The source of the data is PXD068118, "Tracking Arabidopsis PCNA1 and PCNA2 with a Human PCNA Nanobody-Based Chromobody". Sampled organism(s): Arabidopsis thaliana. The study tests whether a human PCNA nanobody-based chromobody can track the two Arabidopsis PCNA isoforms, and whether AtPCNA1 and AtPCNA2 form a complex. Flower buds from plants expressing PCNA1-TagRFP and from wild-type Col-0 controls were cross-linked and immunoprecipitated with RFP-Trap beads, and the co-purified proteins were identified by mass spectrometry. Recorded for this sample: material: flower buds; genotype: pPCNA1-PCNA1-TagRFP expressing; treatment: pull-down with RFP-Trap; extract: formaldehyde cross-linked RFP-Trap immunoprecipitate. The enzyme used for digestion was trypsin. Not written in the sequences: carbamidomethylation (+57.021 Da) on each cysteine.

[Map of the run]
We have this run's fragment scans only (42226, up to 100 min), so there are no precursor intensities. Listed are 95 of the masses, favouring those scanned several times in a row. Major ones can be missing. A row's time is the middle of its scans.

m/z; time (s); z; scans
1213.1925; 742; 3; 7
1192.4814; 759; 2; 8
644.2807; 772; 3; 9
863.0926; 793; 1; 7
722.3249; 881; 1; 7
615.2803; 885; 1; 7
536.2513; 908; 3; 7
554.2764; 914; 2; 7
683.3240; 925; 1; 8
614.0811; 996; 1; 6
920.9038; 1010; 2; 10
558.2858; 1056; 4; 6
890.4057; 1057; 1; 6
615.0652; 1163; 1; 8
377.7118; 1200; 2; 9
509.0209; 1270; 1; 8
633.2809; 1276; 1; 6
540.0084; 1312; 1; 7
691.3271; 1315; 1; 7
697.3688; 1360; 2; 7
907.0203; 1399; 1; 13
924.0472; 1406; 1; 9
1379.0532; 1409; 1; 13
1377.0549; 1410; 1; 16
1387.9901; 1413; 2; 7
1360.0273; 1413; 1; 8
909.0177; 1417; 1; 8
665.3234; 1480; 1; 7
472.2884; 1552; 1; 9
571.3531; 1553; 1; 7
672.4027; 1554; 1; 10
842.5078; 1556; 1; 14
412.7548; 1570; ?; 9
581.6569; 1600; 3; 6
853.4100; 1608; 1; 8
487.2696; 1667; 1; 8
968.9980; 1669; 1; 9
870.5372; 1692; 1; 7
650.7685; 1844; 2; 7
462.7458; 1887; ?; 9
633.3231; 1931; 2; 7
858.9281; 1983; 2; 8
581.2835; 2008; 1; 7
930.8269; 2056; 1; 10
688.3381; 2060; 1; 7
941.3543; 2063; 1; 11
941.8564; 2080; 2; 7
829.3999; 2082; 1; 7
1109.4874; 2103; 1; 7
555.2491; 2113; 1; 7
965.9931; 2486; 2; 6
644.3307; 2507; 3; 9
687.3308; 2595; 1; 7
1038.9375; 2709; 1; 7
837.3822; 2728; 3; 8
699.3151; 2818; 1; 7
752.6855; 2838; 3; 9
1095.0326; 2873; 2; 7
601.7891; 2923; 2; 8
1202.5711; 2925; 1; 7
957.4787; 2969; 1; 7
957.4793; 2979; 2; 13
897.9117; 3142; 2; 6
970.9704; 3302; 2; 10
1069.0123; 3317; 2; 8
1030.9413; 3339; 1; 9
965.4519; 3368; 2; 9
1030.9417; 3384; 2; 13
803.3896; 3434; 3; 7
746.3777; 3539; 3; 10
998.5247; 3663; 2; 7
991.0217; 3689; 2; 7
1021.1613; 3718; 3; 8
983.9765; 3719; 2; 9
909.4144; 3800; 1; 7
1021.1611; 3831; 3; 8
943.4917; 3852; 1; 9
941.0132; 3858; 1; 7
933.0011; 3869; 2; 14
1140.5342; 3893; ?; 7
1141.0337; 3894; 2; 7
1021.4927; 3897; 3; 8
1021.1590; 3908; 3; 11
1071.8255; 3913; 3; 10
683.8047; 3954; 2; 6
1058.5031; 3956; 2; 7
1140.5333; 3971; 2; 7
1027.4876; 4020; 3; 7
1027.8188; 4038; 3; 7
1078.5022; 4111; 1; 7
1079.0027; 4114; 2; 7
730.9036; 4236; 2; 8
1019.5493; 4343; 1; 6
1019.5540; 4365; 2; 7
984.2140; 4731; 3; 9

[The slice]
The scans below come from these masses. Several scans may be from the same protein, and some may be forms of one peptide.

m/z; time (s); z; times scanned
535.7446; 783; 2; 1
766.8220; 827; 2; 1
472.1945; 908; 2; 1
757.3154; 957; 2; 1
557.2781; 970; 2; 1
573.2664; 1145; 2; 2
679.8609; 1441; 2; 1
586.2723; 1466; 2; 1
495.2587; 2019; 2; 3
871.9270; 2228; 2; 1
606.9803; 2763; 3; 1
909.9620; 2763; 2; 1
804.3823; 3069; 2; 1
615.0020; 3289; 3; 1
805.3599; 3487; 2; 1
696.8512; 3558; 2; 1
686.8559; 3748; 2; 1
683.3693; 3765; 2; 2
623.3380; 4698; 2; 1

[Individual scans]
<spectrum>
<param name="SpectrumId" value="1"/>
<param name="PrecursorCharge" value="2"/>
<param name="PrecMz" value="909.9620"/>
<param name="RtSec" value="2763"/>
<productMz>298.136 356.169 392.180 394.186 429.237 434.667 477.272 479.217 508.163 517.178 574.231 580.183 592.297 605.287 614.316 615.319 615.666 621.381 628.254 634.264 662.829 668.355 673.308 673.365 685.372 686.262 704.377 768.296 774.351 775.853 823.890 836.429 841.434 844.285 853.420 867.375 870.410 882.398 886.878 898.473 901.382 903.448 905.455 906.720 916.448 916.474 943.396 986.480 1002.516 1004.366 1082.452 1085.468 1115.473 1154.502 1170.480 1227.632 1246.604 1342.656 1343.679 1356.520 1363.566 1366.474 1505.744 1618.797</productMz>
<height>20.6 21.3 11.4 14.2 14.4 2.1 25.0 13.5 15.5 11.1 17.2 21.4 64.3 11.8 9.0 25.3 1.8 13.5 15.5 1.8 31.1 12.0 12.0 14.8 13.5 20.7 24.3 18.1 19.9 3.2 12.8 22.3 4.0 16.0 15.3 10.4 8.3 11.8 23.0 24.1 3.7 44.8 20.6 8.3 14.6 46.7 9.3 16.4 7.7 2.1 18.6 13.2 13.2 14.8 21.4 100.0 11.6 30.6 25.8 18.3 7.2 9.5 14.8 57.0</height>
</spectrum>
Call: LSIYDPQVTEEQIQR
Confidence: 0.50
Other possibilities: ISIYDPQVTEEQIQR - 0.50
I/L variants: identical fragment masses.
Interpreted peaks for the leading candidate: 673.365 y_5 | 903.448 y_7 | 1002.516 y_8 | 1227.632 y_10 | 614.316 y_10++ | 1342.656 y_11 | 1618.797 y_13 | 853.420 y_14++ | 477.272 b_4 | 592.297 b_5 | 916.474 b_8 | 662.829 y_11-H2O++ | 898.473 b_8-H2O | 392.180 int IYD

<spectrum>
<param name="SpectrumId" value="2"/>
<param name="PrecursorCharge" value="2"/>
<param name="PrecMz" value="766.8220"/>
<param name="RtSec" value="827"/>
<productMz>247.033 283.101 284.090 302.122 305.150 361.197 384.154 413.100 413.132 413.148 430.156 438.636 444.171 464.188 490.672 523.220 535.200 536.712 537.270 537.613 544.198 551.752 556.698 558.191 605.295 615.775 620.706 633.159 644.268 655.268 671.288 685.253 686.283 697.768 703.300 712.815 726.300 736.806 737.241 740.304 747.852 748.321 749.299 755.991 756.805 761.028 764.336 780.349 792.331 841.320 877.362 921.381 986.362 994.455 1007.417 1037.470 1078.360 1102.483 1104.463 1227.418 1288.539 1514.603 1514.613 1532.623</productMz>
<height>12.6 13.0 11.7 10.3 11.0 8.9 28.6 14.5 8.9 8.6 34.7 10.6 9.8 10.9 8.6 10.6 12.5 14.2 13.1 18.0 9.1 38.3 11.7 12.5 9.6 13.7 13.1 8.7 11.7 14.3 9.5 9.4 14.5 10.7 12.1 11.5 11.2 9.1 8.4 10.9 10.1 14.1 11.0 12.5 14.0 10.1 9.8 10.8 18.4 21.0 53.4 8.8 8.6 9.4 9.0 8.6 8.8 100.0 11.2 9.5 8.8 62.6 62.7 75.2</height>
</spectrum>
Call: EN(+0.98)GQPQNCGGQWR isolated at M+1
Confidence: 0.30
Other possibilities: another sequence or form - 0.70
Interpreted peaks: 361.197 y_2 | 1102.483 y_9 | 615.775 y_10++ | 430.156 b_4 | 655.268 b_6 | 986.362 b_9 | 284.090 b_3-H2O | 413.132 b_4-NH3

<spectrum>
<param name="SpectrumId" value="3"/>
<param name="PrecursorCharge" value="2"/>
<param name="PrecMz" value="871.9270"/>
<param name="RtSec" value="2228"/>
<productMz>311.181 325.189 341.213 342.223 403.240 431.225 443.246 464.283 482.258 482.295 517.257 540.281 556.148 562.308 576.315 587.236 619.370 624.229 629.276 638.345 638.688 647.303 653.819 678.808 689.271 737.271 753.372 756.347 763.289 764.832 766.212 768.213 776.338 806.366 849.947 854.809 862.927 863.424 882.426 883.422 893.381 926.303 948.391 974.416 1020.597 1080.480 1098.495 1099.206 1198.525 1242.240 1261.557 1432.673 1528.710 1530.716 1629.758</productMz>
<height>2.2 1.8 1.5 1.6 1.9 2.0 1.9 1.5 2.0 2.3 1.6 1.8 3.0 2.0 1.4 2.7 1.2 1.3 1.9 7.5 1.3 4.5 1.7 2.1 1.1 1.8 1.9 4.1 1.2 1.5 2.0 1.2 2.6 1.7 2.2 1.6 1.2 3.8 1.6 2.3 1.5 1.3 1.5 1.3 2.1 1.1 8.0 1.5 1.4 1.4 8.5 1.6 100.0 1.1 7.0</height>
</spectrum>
Call: ITPGLYTDEN(+0.98)GVATYK
Confidence: 0.98
Interpreted peaks: 482.258 y_4 | 638.345 y_6 | 753.372 y_7 | 882.426 y_8 | 1098.495 y_10 | 1261.557 y_11 | 1528.710 y_14 | 1629.758 y_15 | 482.295 b_5 | 1080.480 y_10-H2O | 678.808 y_12-H2O++ | 756.347 y_14-NH3++ | 806.366 y_15-H2O++ | 464.283 b_5-H2O | 862.927 precursor-H2O++ | 863.424 precursor-NH3++ | 431.225 int PGLY | 647.303 int PGLYTD

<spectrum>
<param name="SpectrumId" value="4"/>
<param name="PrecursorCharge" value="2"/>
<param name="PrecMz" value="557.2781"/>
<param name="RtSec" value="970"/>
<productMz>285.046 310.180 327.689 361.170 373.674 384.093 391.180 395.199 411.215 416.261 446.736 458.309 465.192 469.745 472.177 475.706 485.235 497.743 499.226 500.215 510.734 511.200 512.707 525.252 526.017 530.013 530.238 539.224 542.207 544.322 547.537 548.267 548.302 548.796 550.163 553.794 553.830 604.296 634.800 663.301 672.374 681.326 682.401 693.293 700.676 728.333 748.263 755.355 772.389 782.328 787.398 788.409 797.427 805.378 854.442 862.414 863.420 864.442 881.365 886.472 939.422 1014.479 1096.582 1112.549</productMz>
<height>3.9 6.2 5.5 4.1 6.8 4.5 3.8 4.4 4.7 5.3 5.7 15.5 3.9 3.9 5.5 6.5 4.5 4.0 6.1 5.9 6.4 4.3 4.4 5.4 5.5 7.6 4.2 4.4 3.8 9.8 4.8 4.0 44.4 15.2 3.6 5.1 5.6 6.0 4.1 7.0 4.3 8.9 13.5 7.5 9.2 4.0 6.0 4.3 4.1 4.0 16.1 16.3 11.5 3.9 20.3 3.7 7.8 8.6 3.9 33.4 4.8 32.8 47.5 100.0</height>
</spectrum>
Call: VCGN(+0.98)SHGLIR
Confidence: 0.99
Interpreted peaks: 458.309 y_4 | 682.401 y_6 | 797.427 y_7 | 854.442 y_8 | 1014.479 y_9 | 499.226 y_9-NH3++ | 548.267 precursor-H2O++

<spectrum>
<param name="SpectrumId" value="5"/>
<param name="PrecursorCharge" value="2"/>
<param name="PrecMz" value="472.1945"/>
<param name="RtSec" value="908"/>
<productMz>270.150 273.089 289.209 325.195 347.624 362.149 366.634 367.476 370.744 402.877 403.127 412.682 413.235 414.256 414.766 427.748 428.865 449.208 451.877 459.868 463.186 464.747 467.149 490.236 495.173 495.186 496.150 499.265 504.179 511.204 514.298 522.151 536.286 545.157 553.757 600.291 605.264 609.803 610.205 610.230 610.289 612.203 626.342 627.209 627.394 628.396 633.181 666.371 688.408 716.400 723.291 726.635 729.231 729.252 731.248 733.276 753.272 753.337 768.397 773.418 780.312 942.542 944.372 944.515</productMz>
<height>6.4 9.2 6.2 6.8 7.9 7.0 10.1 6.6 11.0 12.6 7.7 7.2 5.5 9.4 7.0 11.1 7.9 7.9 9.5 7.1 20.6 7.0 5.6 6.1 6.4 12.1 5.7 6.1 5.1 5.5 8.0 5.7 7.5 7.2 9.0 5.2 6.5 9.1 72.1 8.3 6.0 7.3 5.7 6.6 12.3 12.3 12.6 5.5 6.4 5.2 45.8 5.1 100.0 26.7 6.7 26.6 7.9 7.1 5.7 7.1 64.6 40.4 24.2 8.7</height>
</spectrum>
Call: YGLN(+0.98)CCR
Confidence: 0.95
Interpreted peaks: 495.186 y_3 | 610.205 y_4 | 723.291 y_5 | 362.149 y_5++ | 780.312 y_6 | 449.208 b_4 | 463.186 precursor-H2O++

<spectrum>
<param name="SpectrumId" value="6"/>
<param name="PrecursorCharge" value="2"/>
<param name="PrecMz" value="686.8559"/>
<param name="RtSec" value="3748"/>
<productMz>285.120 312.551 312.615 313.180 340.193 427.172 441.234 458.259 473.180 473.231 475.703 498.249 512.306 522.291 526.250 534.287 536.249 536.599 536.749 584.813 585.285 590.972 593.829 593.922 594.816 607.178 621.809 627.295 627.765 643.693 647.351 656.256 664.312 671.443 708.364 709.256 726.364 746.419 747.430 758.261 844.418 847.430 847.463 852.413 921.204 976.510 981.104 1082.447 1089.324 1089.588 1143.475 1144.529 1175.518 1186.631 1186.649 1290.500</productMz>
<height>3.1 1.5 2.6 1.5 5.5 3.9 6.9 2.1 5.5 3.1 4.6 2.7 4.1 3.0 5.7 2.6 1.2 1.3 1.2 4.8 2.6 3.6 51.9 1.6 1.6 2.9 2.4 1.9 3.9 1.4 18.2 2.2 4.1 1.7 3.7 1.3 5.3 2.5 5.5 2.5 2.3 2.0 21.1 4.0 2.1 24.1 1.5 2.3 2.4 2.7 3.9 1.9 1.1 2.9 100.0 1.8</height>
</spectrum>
Call: GEPLETVPFLDR
Confidence: 0.99
Interpreted peaks: 647.351 y_5 | 746.419 y_6 | 847.463 y_7 | 976.510 y_8 | 1089.588 y_9 | 1186.649 y_10 | 593.829 y_10++ | 526.250 b_5 | 627.295 b_6 | 726.364 b_7 | 584.813 y_10-H2O++ | 708.364 b_7-H2O | 441.234 int PLET

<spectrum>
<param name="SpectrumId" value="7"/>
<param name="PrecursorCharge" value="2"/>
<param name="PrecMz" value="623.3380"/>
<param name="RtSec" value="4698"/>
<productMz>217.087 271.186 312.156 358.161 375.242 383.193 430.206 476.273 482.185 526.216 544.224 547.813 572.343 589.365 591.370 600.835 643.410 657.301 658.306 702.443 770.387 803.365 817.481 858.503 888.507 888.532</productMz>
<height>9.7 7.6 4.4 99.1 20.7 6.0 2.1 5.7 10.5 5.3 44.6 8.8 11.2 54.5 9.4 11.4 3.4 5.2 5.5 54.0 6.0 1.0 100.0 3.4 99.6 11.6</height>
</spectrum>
Call: (+27.99)-DTIADIITSIR
Confidence: 0.85
Other possibilities: another sequence or form - 0.15
Interpreted peaks: 375.242 y_3 | 589.365 y_5 | 702.443 y_6 | 817.481 y_7 | 888.507 y_8 | 358.161 b_3 | 544.224 b_5 | 657.301 b_6 | 770.387 b_7 | 572.343 y_5-NH3 | 526.216 b_5-H2O

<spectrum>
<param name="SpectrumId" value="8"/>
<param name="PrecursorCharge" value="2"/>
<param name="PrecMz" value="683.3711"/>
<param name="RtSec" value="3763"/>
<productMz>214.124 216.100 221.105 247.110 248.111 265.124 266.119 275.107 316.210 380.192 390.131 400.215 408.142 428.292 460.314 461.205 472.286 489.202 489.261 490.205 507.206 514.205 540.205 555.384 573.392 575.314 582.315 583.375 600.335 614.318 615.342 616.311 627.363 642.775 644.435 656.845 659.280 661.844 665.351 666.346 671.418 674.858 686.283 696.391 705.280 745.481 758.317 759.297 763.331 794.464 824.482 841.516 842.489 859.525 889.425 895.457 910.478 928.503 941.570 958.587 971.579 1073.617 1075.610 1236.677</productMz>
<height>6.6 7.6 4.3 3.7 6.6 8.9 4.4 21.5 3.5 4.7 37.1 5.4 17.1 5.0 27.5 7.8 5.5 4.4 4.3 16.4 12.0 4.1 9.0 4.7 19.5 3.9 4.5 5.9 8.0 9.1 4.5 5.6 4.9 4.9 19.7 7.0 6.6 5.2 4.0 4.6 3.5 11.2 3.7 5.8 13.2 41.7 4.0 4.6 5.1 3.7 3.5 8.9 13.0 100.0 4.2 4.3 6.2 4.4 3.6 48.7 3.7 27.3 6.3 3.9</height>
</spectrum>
Call: EYDVNTAISLLK
Confidence: 0.99
Interpreted peaks: 460.314 y_4 | 573.392 y_5 | 644.435 y_6 | 745.481 y_7 | 859.525 y_8 | 958.587 y_9 | 1073.617 y_10 | 1236.677 y_11 | 408.142 b_3 | 507.206 b_4 | 555.384 y_5-H2O | 841.516 y_8-H2O | 842.489 y_8-NH3 | 941.570 y_9-NH3 | 275.107 b_2-H2O | 390.131 b_3-H2O | 489.202 b_4-H2O | 705.280 b_6-NH3 | 674.858 precursor-NH3++ | 400.215 int NTAI

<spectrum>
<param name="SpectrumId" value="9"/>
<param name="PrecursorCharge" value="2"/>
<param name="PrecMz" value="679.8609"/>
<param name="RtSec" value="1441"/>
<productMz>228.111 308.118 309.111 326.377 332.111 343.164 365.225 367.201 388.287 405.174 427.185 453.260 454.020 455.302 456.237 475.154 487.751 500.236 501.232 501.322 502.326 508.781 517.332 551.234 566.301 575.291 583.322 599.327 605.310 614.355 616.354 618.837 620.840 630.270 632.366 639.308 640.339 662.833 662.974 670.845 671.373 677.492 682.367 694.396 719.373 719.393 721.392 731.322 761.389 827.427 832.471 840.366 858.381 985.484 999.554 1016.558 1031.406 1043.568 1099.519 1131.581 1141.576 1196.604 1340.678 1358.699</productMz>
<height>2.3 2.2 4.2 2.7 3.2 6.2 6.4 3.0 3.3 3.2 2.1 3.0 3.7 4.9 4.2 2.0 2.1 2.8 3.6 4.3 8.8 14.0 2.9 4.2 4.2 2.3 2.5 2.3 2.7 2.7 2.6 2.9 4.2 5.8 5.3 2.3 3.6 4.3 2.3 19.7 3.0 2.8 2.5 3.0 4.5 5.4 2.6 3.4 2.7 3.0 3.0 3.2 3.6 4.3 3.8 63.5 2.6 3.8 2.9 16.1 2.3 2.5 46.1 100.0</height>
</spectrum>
Call: NLDPSISDEKLK
Confidence: 0.99
Interpreted peaks: 388.287 y_3 | 517.332 y_4 | 632.366 y_5 | 719.393 y_6 | 832.471 y_7 | 1016.558 y_9 | 508.781 y_9++ | 1131.581 y_10 | 566.301 y_10++ | 343.164 b_3 | 640.339 b_6 | 1099.519 b_10 | 614.355 y_5-H2O | 999.554 y_9-NH3 | 670.845 precursor-H2O++ | 500.236 int PSISD

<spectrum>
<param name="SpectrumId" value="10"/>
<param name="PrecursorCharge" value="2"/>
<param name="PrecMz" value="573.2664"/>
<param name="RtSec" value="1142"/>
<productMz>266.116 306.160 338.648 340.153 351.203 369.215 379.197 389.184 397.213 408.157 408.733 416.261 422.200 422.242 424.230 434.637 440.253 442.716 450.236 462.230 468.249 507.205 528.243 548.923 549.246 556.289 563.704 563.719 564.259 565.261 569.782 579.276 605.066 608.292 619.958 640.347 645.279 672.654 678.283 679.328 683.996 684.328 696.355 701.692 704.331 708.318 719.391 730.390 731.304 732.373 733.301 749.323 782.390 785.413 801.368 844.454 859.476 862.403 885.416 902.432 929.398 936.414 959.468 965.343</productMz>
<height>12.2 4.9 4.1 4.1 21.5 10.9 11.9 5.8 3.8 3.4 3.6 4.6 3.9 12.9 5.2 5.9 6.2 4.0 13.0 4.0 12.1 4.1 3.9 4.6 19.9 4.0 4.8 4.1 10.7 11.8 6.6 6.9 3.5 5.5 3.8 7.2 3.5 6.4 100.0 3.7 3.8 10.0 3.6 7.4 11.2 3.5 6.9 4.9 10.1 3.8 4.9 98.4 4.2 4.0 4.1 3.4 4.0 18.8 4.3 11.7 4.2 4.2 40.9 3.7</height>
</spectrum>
Call: EGPLAEENMR
Confidence: 0.99
Interpreted peaks: 306.160 y_2 | 549.246 y_4 | 678.283 y_5 | 749.323 y_6 | 862.403 y_7 | 959.468 y_8 | 397.213 b_4 | 468.249 b_5 | 731.304 y_6-H2O | 266.116 b_3-H2O | 379.197 b_4-H2O | 450.236 b_5-H2O | 579.276 b_6-H2O | 708.318 b_7-H2O | 369.215 a_4 | 440.253 a_5 | 564.259 precursor-H2O++

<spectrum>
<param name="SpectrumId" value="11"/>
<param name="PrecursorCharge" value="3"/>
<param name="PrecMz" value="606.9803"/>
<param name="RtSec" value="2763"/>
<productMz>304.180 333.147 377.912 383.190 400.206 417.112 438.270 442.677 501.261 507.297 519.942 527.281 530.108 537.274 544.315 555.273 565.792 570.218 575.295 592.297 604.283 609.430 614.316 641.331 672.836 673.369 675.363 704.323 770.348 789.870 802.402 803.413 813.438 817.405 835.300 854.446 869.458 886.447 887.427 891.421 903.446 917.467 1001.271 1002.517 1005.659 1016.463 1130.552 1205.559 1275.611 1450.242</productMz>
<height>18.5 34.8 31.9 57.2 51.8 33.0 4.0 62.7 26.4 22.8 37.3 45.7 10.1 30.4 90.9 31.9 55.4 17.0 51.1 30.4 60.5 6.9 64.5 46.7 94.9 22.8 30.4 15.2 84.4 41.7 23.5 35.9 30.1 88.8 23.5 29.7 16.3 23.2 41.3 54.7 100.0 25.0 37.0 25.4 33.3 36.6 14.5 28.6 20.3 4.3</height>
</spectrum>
Call: LSIYDPQVTEEQIQR
Confidence: 0.50
Other possibilities: ISIYDPQVTEEQIQR - 0.50
I/L variants: identical fragment masses.
Interpreted peaks for the leading candidate: 544.315 y_4 | 673.369 y_5 | 802.402 y_6 | 903.446 y_7 | 1002.517 y_8 | 565.792 y_9++ | 614.316 y_10++ | 592.297 b_5 | 817.405 b_7 | 1275.611 b_11 | 555.273 int PQVTE

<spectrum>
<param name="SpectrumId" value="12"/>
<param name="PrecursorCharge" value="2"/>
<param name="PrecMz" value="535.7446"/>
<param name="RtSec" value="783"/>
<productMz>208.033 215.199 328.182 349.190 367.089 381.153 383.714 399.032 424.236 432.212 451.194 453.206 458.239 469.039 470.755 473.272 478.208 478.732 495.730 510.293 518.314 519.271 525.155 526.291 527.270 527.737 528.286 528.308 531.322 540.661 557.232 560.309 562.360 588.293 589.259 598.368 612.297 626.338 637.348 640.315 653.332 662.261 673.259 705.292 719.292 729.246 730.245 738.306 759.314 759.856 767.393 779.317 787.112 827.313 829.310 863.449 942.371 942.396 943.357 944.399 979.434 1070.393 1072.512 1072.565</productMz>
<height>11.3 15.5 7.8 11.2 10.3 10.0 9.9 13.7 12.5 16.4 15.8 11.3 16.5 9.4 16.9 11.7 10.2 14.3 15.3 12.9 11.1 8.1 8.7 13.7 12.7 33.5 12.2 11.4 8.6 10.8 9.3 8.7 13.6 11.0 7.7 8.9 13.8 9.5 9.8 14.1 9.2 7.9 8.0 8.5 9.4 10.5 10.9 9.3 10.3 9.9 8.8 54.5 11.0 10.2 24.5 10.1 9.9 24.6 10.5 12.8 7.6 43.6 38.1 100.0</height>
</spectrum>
Call: KYGLNCCR
Confidence: 0.90
Interpreted peaks: 779.317 y_6 | 942.396 y_7 | 349.190 b_3 | 705.292 y_5-NH3

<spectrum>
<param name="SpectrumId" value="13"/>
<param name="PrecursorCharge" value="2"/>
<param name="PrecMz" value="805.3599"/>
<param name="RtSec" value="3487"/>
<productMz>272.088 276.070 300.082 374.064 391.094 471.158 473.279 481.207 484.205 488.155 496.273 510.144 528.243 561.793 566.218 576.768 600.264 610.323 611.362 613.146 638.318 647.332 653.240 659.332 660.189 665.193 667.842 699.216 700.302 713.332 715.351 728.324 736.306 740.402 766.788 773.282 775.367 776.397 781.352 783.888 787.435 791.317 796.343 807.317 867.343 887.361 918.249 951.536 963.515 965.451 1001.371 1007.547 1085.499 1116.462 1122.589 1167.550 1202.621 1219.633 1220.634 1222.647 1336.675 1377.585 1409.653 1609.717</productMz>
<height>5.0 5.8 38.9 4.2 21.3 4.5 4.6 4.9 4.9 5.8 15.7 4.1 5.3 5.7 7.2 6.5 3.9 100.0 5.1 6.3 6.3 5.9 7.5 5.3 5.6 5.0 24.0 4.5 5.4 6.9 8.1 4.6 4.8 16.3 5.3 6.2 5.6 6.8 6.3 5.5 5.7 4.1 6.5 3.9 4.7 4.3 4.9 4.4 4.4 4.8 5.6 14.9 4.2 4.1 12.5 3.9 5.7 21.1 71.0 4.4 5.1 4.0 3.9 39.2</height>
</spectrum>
Call: N(+0.98)CDPN(+0.98)GPLMLYVSK
Confidence: 0.99
Interpreted peaks: 496.273 y_4 | 740.402 y_6 | 1007.547 y_9 | 1122.589 y_10 | 561.793 y_10++ | 1219.633 y_11 | 610.323 y_11++ | 667.842 y_12++ | 276.070 b_2 | 391.094 b_3 | 660.189 b_6 | 1001.371 b_9 | 1202.621 y_11-NH3 | 659.332 y_12-NH3++ | 374.064 b_3-NH3 | 1609.717 precursor

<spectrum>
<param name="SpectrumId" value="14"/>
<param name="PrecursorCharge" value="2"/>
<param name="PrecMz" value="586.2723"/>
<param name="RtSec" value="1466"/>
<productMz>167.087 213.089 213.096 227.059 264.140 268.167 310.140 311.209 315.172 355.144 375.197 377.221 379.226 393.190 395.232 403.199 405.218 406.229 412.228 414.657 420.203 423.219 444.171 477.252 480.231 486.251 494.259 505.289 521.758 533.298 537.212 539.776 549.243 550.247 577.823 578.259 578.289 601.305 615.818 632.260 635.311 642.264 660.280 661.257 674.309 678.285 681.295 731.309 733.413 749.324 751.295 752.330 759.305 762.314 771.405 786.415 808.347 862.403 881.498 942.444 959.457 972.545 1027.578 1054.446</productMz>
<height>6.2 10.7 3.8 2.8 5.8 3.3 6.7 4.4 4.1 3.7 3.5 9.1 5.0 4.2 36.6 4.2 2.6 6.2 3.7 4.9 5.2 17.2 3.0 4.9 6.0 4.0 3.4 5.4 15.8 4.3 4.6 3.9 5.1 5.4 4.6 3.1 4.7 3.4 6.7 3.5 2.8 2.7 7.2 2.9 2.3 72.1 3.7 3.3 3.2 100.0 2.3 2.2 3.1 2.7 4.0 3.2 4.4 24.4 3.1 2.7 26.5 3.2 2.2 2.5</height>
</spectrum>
Relative to scan 10, this peptide measures about 26.01 Da heavier. The peaks in common include that scan's y_4, y_5, y_6, y_7 and y_8. Shifted by that mass: scan 10's b_4 to 423.219, b_5 to 494.259.
Call: (+26.02)-EGPLAEENMR
Confidence: 0.85
Other possibilities: another sequence or form - 0.15
Interpreted peaks: 420.203 y_3 | 549.243 y_4 | 678.285 y_5 | 749.324 y_6 | 862.403 y_7 | 959.457 y_8 | 480.231 y_8++ | 213.089 b_2 | 310.140 b_3 | 423.219 b_4 | 494.259 b_5 | 660.280 y_5-H2O | 661.257 y_5-NH3 | 731.309 y_6-H2O | 942.444 y_8-NH3 | 405.218 b_4-H2O | 268.167 int GPL | 444.171 int AEEN

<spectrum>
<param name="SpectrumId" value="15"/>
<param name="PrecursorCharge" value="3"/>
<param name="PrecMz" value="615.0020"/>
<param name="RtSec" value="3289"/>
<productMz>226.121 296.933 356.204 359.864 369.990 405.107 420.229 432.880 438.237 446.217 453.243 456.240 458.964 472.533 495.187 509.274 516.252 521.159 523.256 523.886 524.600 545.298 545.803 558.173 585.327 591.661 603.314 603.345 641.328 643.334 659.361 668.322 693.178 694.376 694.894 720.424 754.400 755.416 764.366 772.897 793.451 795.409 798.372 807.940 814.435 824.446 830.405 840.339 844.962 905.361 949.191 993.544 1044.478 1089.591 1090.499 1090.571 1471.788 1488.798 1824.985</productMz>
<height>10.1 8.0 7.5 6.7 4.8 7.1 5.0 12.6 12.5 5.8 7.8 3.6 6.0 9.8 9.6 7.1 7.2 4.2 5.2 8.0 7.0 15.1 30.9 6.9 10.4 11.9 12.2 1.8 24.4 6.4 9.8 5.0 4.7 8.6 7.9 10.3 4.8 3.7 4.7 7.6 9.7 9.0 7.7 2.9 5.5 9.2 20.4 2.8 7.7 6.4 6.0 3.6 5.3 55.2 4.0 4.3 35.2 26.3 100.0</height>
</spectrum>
Call: (+26.02)-AGTVTANIPQAIEEFKK
Confidence: 0.35
Other possibilities: another sequence or form - 0.65
Interpreted peaks: 793.451 y_6 | 1089.591 y_9 | 545.298 y_9++ | 694.376 y_12++ | 1488.798 y_13 | 844.962 y_15++ | 456.240 b_5 | 641.328 b_7 | 754.400 b_8 | 1471.788 y_13-NH3 | 438.237 b_5-H2O | 509.274 b_6-H2O | 453.243 int NIPQ | 668.322 int PQAIEE

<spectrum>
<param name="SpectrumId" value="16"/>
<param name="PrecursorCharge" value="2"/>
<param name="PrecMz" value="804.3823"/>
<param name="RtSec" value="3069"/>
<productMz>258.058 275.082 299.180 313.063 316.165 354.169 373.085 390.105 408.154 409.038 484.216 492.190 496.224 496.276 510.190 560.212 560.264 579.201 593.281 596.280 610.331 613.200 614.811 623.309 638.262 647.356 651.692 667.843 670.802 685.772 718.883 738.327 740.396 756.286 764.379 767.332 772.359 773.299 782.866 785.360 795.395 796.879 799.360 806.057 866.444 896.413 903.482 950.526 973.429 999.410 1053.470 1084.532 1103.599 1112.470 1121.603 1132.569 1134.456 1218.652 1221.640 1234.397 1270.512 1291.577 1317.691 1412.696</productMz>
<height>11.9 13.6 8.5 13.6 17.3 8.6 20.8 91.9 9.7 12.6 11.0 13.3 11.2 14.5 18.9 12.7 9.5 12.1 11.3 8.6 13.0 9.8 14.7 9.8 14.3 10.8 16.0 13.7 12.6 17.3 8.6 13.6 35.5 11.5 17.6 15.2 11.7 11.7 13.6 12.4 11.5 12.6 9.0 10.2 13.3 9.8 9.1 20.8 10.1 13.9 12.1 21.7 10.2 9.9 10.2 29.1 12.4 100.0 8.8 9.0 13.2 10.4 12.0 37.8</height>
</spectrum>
Against scan 13, this peptide measures about 1.96 Da lighter. Shared peaks include scan 13's y_4 and y_6. Moved by the same mass: that scan's b_9 to 999.410.
Call: NCDPNGPLMLYVSK
Confidence: 0.99
Interpreted peaks: 496.276 y_4 | 740.396 y_6 | 950.526 y_8 | 1121.603 y_10 | 1218.652 y_11 | 275.082 b_2 | 390.105 b_3 | 999.410 b_9 | 1112.470 b_10 | 1103.599 y_10-H2O | 258.058 b_2-NH3 | 373.085 b_3-NH3

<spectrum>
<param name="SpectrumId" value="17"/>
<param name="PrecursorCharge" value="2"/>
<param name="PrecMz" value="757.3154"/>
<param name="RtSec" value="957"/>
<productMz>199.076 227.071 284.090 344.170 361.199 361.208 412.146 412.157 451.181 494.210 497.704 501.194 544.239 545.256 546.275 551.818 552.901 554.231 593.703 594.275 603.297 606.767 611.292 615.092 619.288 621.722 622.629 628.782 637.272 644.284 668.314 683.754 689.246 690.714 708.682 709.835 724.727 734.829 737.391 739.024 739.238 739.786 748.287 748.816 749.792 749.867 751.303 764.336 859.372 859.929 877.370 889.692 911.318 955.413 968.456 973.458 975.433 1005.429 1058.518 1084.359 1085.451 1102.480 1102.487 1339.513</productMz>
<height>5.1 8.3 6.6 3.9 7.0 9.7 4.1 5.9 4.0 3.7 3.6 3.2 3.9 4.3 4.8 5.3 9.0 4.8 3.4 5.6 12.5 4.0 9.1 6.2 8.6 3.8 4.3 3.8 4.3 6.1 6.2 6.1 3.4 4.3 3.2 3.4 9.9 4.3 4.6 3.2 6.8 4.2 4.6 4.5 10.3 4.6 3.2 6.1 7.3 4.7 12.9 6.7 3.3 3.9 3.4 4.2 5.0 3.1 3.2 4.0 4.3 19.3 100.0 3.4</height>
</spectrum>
Call: EN(-17.03)GQPQNCGGQWR
Confidence: 0.75
Other possibilities: another sequence or form - 0.25
Interpreted peaks: 361.199 y_2 | 546.275 y_4 | 603.297 y_5 | 877.370 y_7 | 1005.429 y_8 | 1102.487 y_9 | 644.284 y_11++ | 284.090 b_3 | 412.146 b_4 | 751.303 b_7 | 911.318 b_8 | 1339.513 b_12 | 344.170 y_2-NH3 | 1085.451 y_9-NH3 | 748.816 precursor-NH3++

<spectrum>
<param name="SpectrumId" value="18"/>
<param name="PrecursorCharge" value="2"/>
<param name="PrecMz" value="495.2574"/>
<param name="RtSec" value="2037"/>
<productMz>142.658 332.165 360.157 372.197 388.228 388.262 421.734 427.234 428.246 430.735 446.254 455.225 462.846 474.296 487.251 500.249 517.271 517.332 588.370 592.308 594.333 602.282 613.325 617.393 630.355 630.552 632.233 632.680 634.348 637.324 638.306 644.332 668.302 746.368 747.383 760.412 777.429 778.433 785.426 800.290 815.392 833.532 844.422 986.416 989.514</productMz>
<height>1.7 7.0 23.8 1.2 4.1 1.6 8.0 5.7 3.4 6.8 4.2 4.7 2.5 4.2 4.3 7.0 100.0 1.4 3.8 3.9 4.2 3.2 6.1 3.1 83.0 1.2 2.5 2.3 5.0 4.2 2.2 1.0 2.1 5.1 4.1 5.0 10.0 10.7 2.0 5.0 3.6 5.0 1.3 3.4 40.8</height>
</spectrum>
Call: (+26.02)-EGFIENVR
Confidence: 0.65
Other possibilities: another sequence or form - 0.35
Interpreted peaks: 388.228 y_3 | 517.271 y_4 | 630.355 y_5 | 777.429 y_6 | 360.157 b_3 | 602.282 b_5 | 815.392 b_7 | 500.249 y_4-NH3 | 613.325 y_5-NH3 | 455.225 b_4-H2O | 332.165 a_3

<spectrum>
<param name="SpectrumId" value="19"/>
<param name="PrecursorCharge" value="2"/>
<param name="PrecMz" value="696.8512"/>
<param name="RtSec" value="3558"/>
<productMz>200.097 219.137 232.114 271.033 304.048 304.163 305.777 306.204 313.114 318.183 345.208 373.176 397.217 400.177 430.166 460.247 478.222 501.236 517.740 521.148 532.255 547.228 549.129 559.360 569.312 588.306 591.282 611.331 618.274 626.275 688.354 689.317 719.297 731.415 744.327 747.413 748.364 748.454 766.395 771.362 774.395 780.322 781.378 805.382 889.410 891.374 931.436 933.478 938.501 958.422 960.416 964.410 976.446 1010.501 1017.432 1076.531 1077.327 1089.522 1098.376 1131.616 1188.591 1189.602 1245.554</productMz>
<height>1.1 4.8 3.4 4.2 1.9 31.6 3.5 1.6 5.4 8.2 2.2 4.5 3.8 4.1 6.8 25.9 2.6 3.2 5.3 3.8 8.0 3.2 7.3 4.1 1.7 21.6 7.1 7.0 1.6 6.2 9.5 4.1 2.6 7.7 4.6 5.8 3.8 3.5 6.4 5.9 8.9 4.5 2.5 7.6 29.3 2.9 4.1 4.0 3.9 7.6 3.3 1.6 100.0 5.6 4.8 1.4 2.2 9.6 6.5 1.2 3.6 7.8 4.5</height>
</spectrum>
Call: GFVISDWQGIDR
Confidence: 0.99
Interpreted peaks: 460.247 y_4 | 588.306 y_5 | 889.410 y_7 | 976.446 y_8 | 1089.522 y_9 | 1188.591 y_10 | 304.163 b_3 | 805.382 b_7 | 958.422 y_8-H2O | 430.166 int DWQ

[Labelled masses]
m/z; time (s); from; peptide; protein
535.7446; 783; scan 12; KYGLNCCR; RPS29A
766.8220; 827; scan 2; EN(+0.98)GQPQNCGGQWR isolated at M+1 (only a guess); FLG2 of Homo sapiens, a contaminant, if the peptide is right
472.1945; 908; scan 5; YGLN(+0.98)CCR; RPS29A
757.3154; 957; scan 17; EN(-17.03)GQPQNCGGQWR (uncertain); FLG2 of Homo sapiens, a contaminant, if the peptide is right
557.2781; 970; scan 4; VCGN(+0.98)SHGLIR; RPS29A
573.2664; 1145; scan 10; EGPLAEENMR; LOS1
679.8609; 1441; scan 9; NLDPSISDEKLK; PAB2
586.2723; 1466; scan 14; (+26.02)-EGPLAEENMR; LOS1
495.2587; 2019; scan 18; (+26.02)-EGFIENVR (uncertain); rps8, if the peptide is right
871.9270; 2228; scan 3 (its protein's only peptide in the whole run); ITPGLYTDEN(+0.98)GVATYK; Nucleic acid-binding, OB-fold-like protein (Q93VB0) (rests on one peptide)
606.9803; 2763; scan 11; LSIYDPQVTEEQIQR (I or L uncertain); UGD4 (or a close relative)
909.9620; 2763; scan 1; LSIYDPQVTEEQIQR (I or L uncertain); UGD4 (or a close relative)
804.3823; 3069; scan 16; NCDPNGPLMLYVSK; LOS1
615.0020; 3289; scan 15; (+26.02)-AGTVTANIPQAIEEFKK (only a guess); RPL1, if the peptide is right
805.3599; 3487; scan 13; N(+0.98)CDPN(+0.98)GPLMLYVSK; LOS1
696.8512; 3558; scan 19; GFVISDWQGIDR; BGLC1
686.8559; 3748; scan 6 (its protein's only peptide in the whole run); GEPLETVPFLDR; SHT (rests on one peptide)
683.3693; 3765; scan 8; EYDVNTAISLLK; RPL1
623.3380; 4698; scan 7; (+27.99)-DTIADIITSIR; rps8

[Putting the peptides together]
- Scans 4, 5 and 12: 3 peptides of Small ribosomal subunit protein uS14z/uS14y/uS14x (RPS29A, Q680P8). These scans cover residues 23-40 of its 56 residues.
- Scans 10, 13, 14 and 16: 2 peptides of Elongation factor 2 (LOS1, Q9ASR1). These scans cover residues 369-382 and 674-683 of its 843 residues.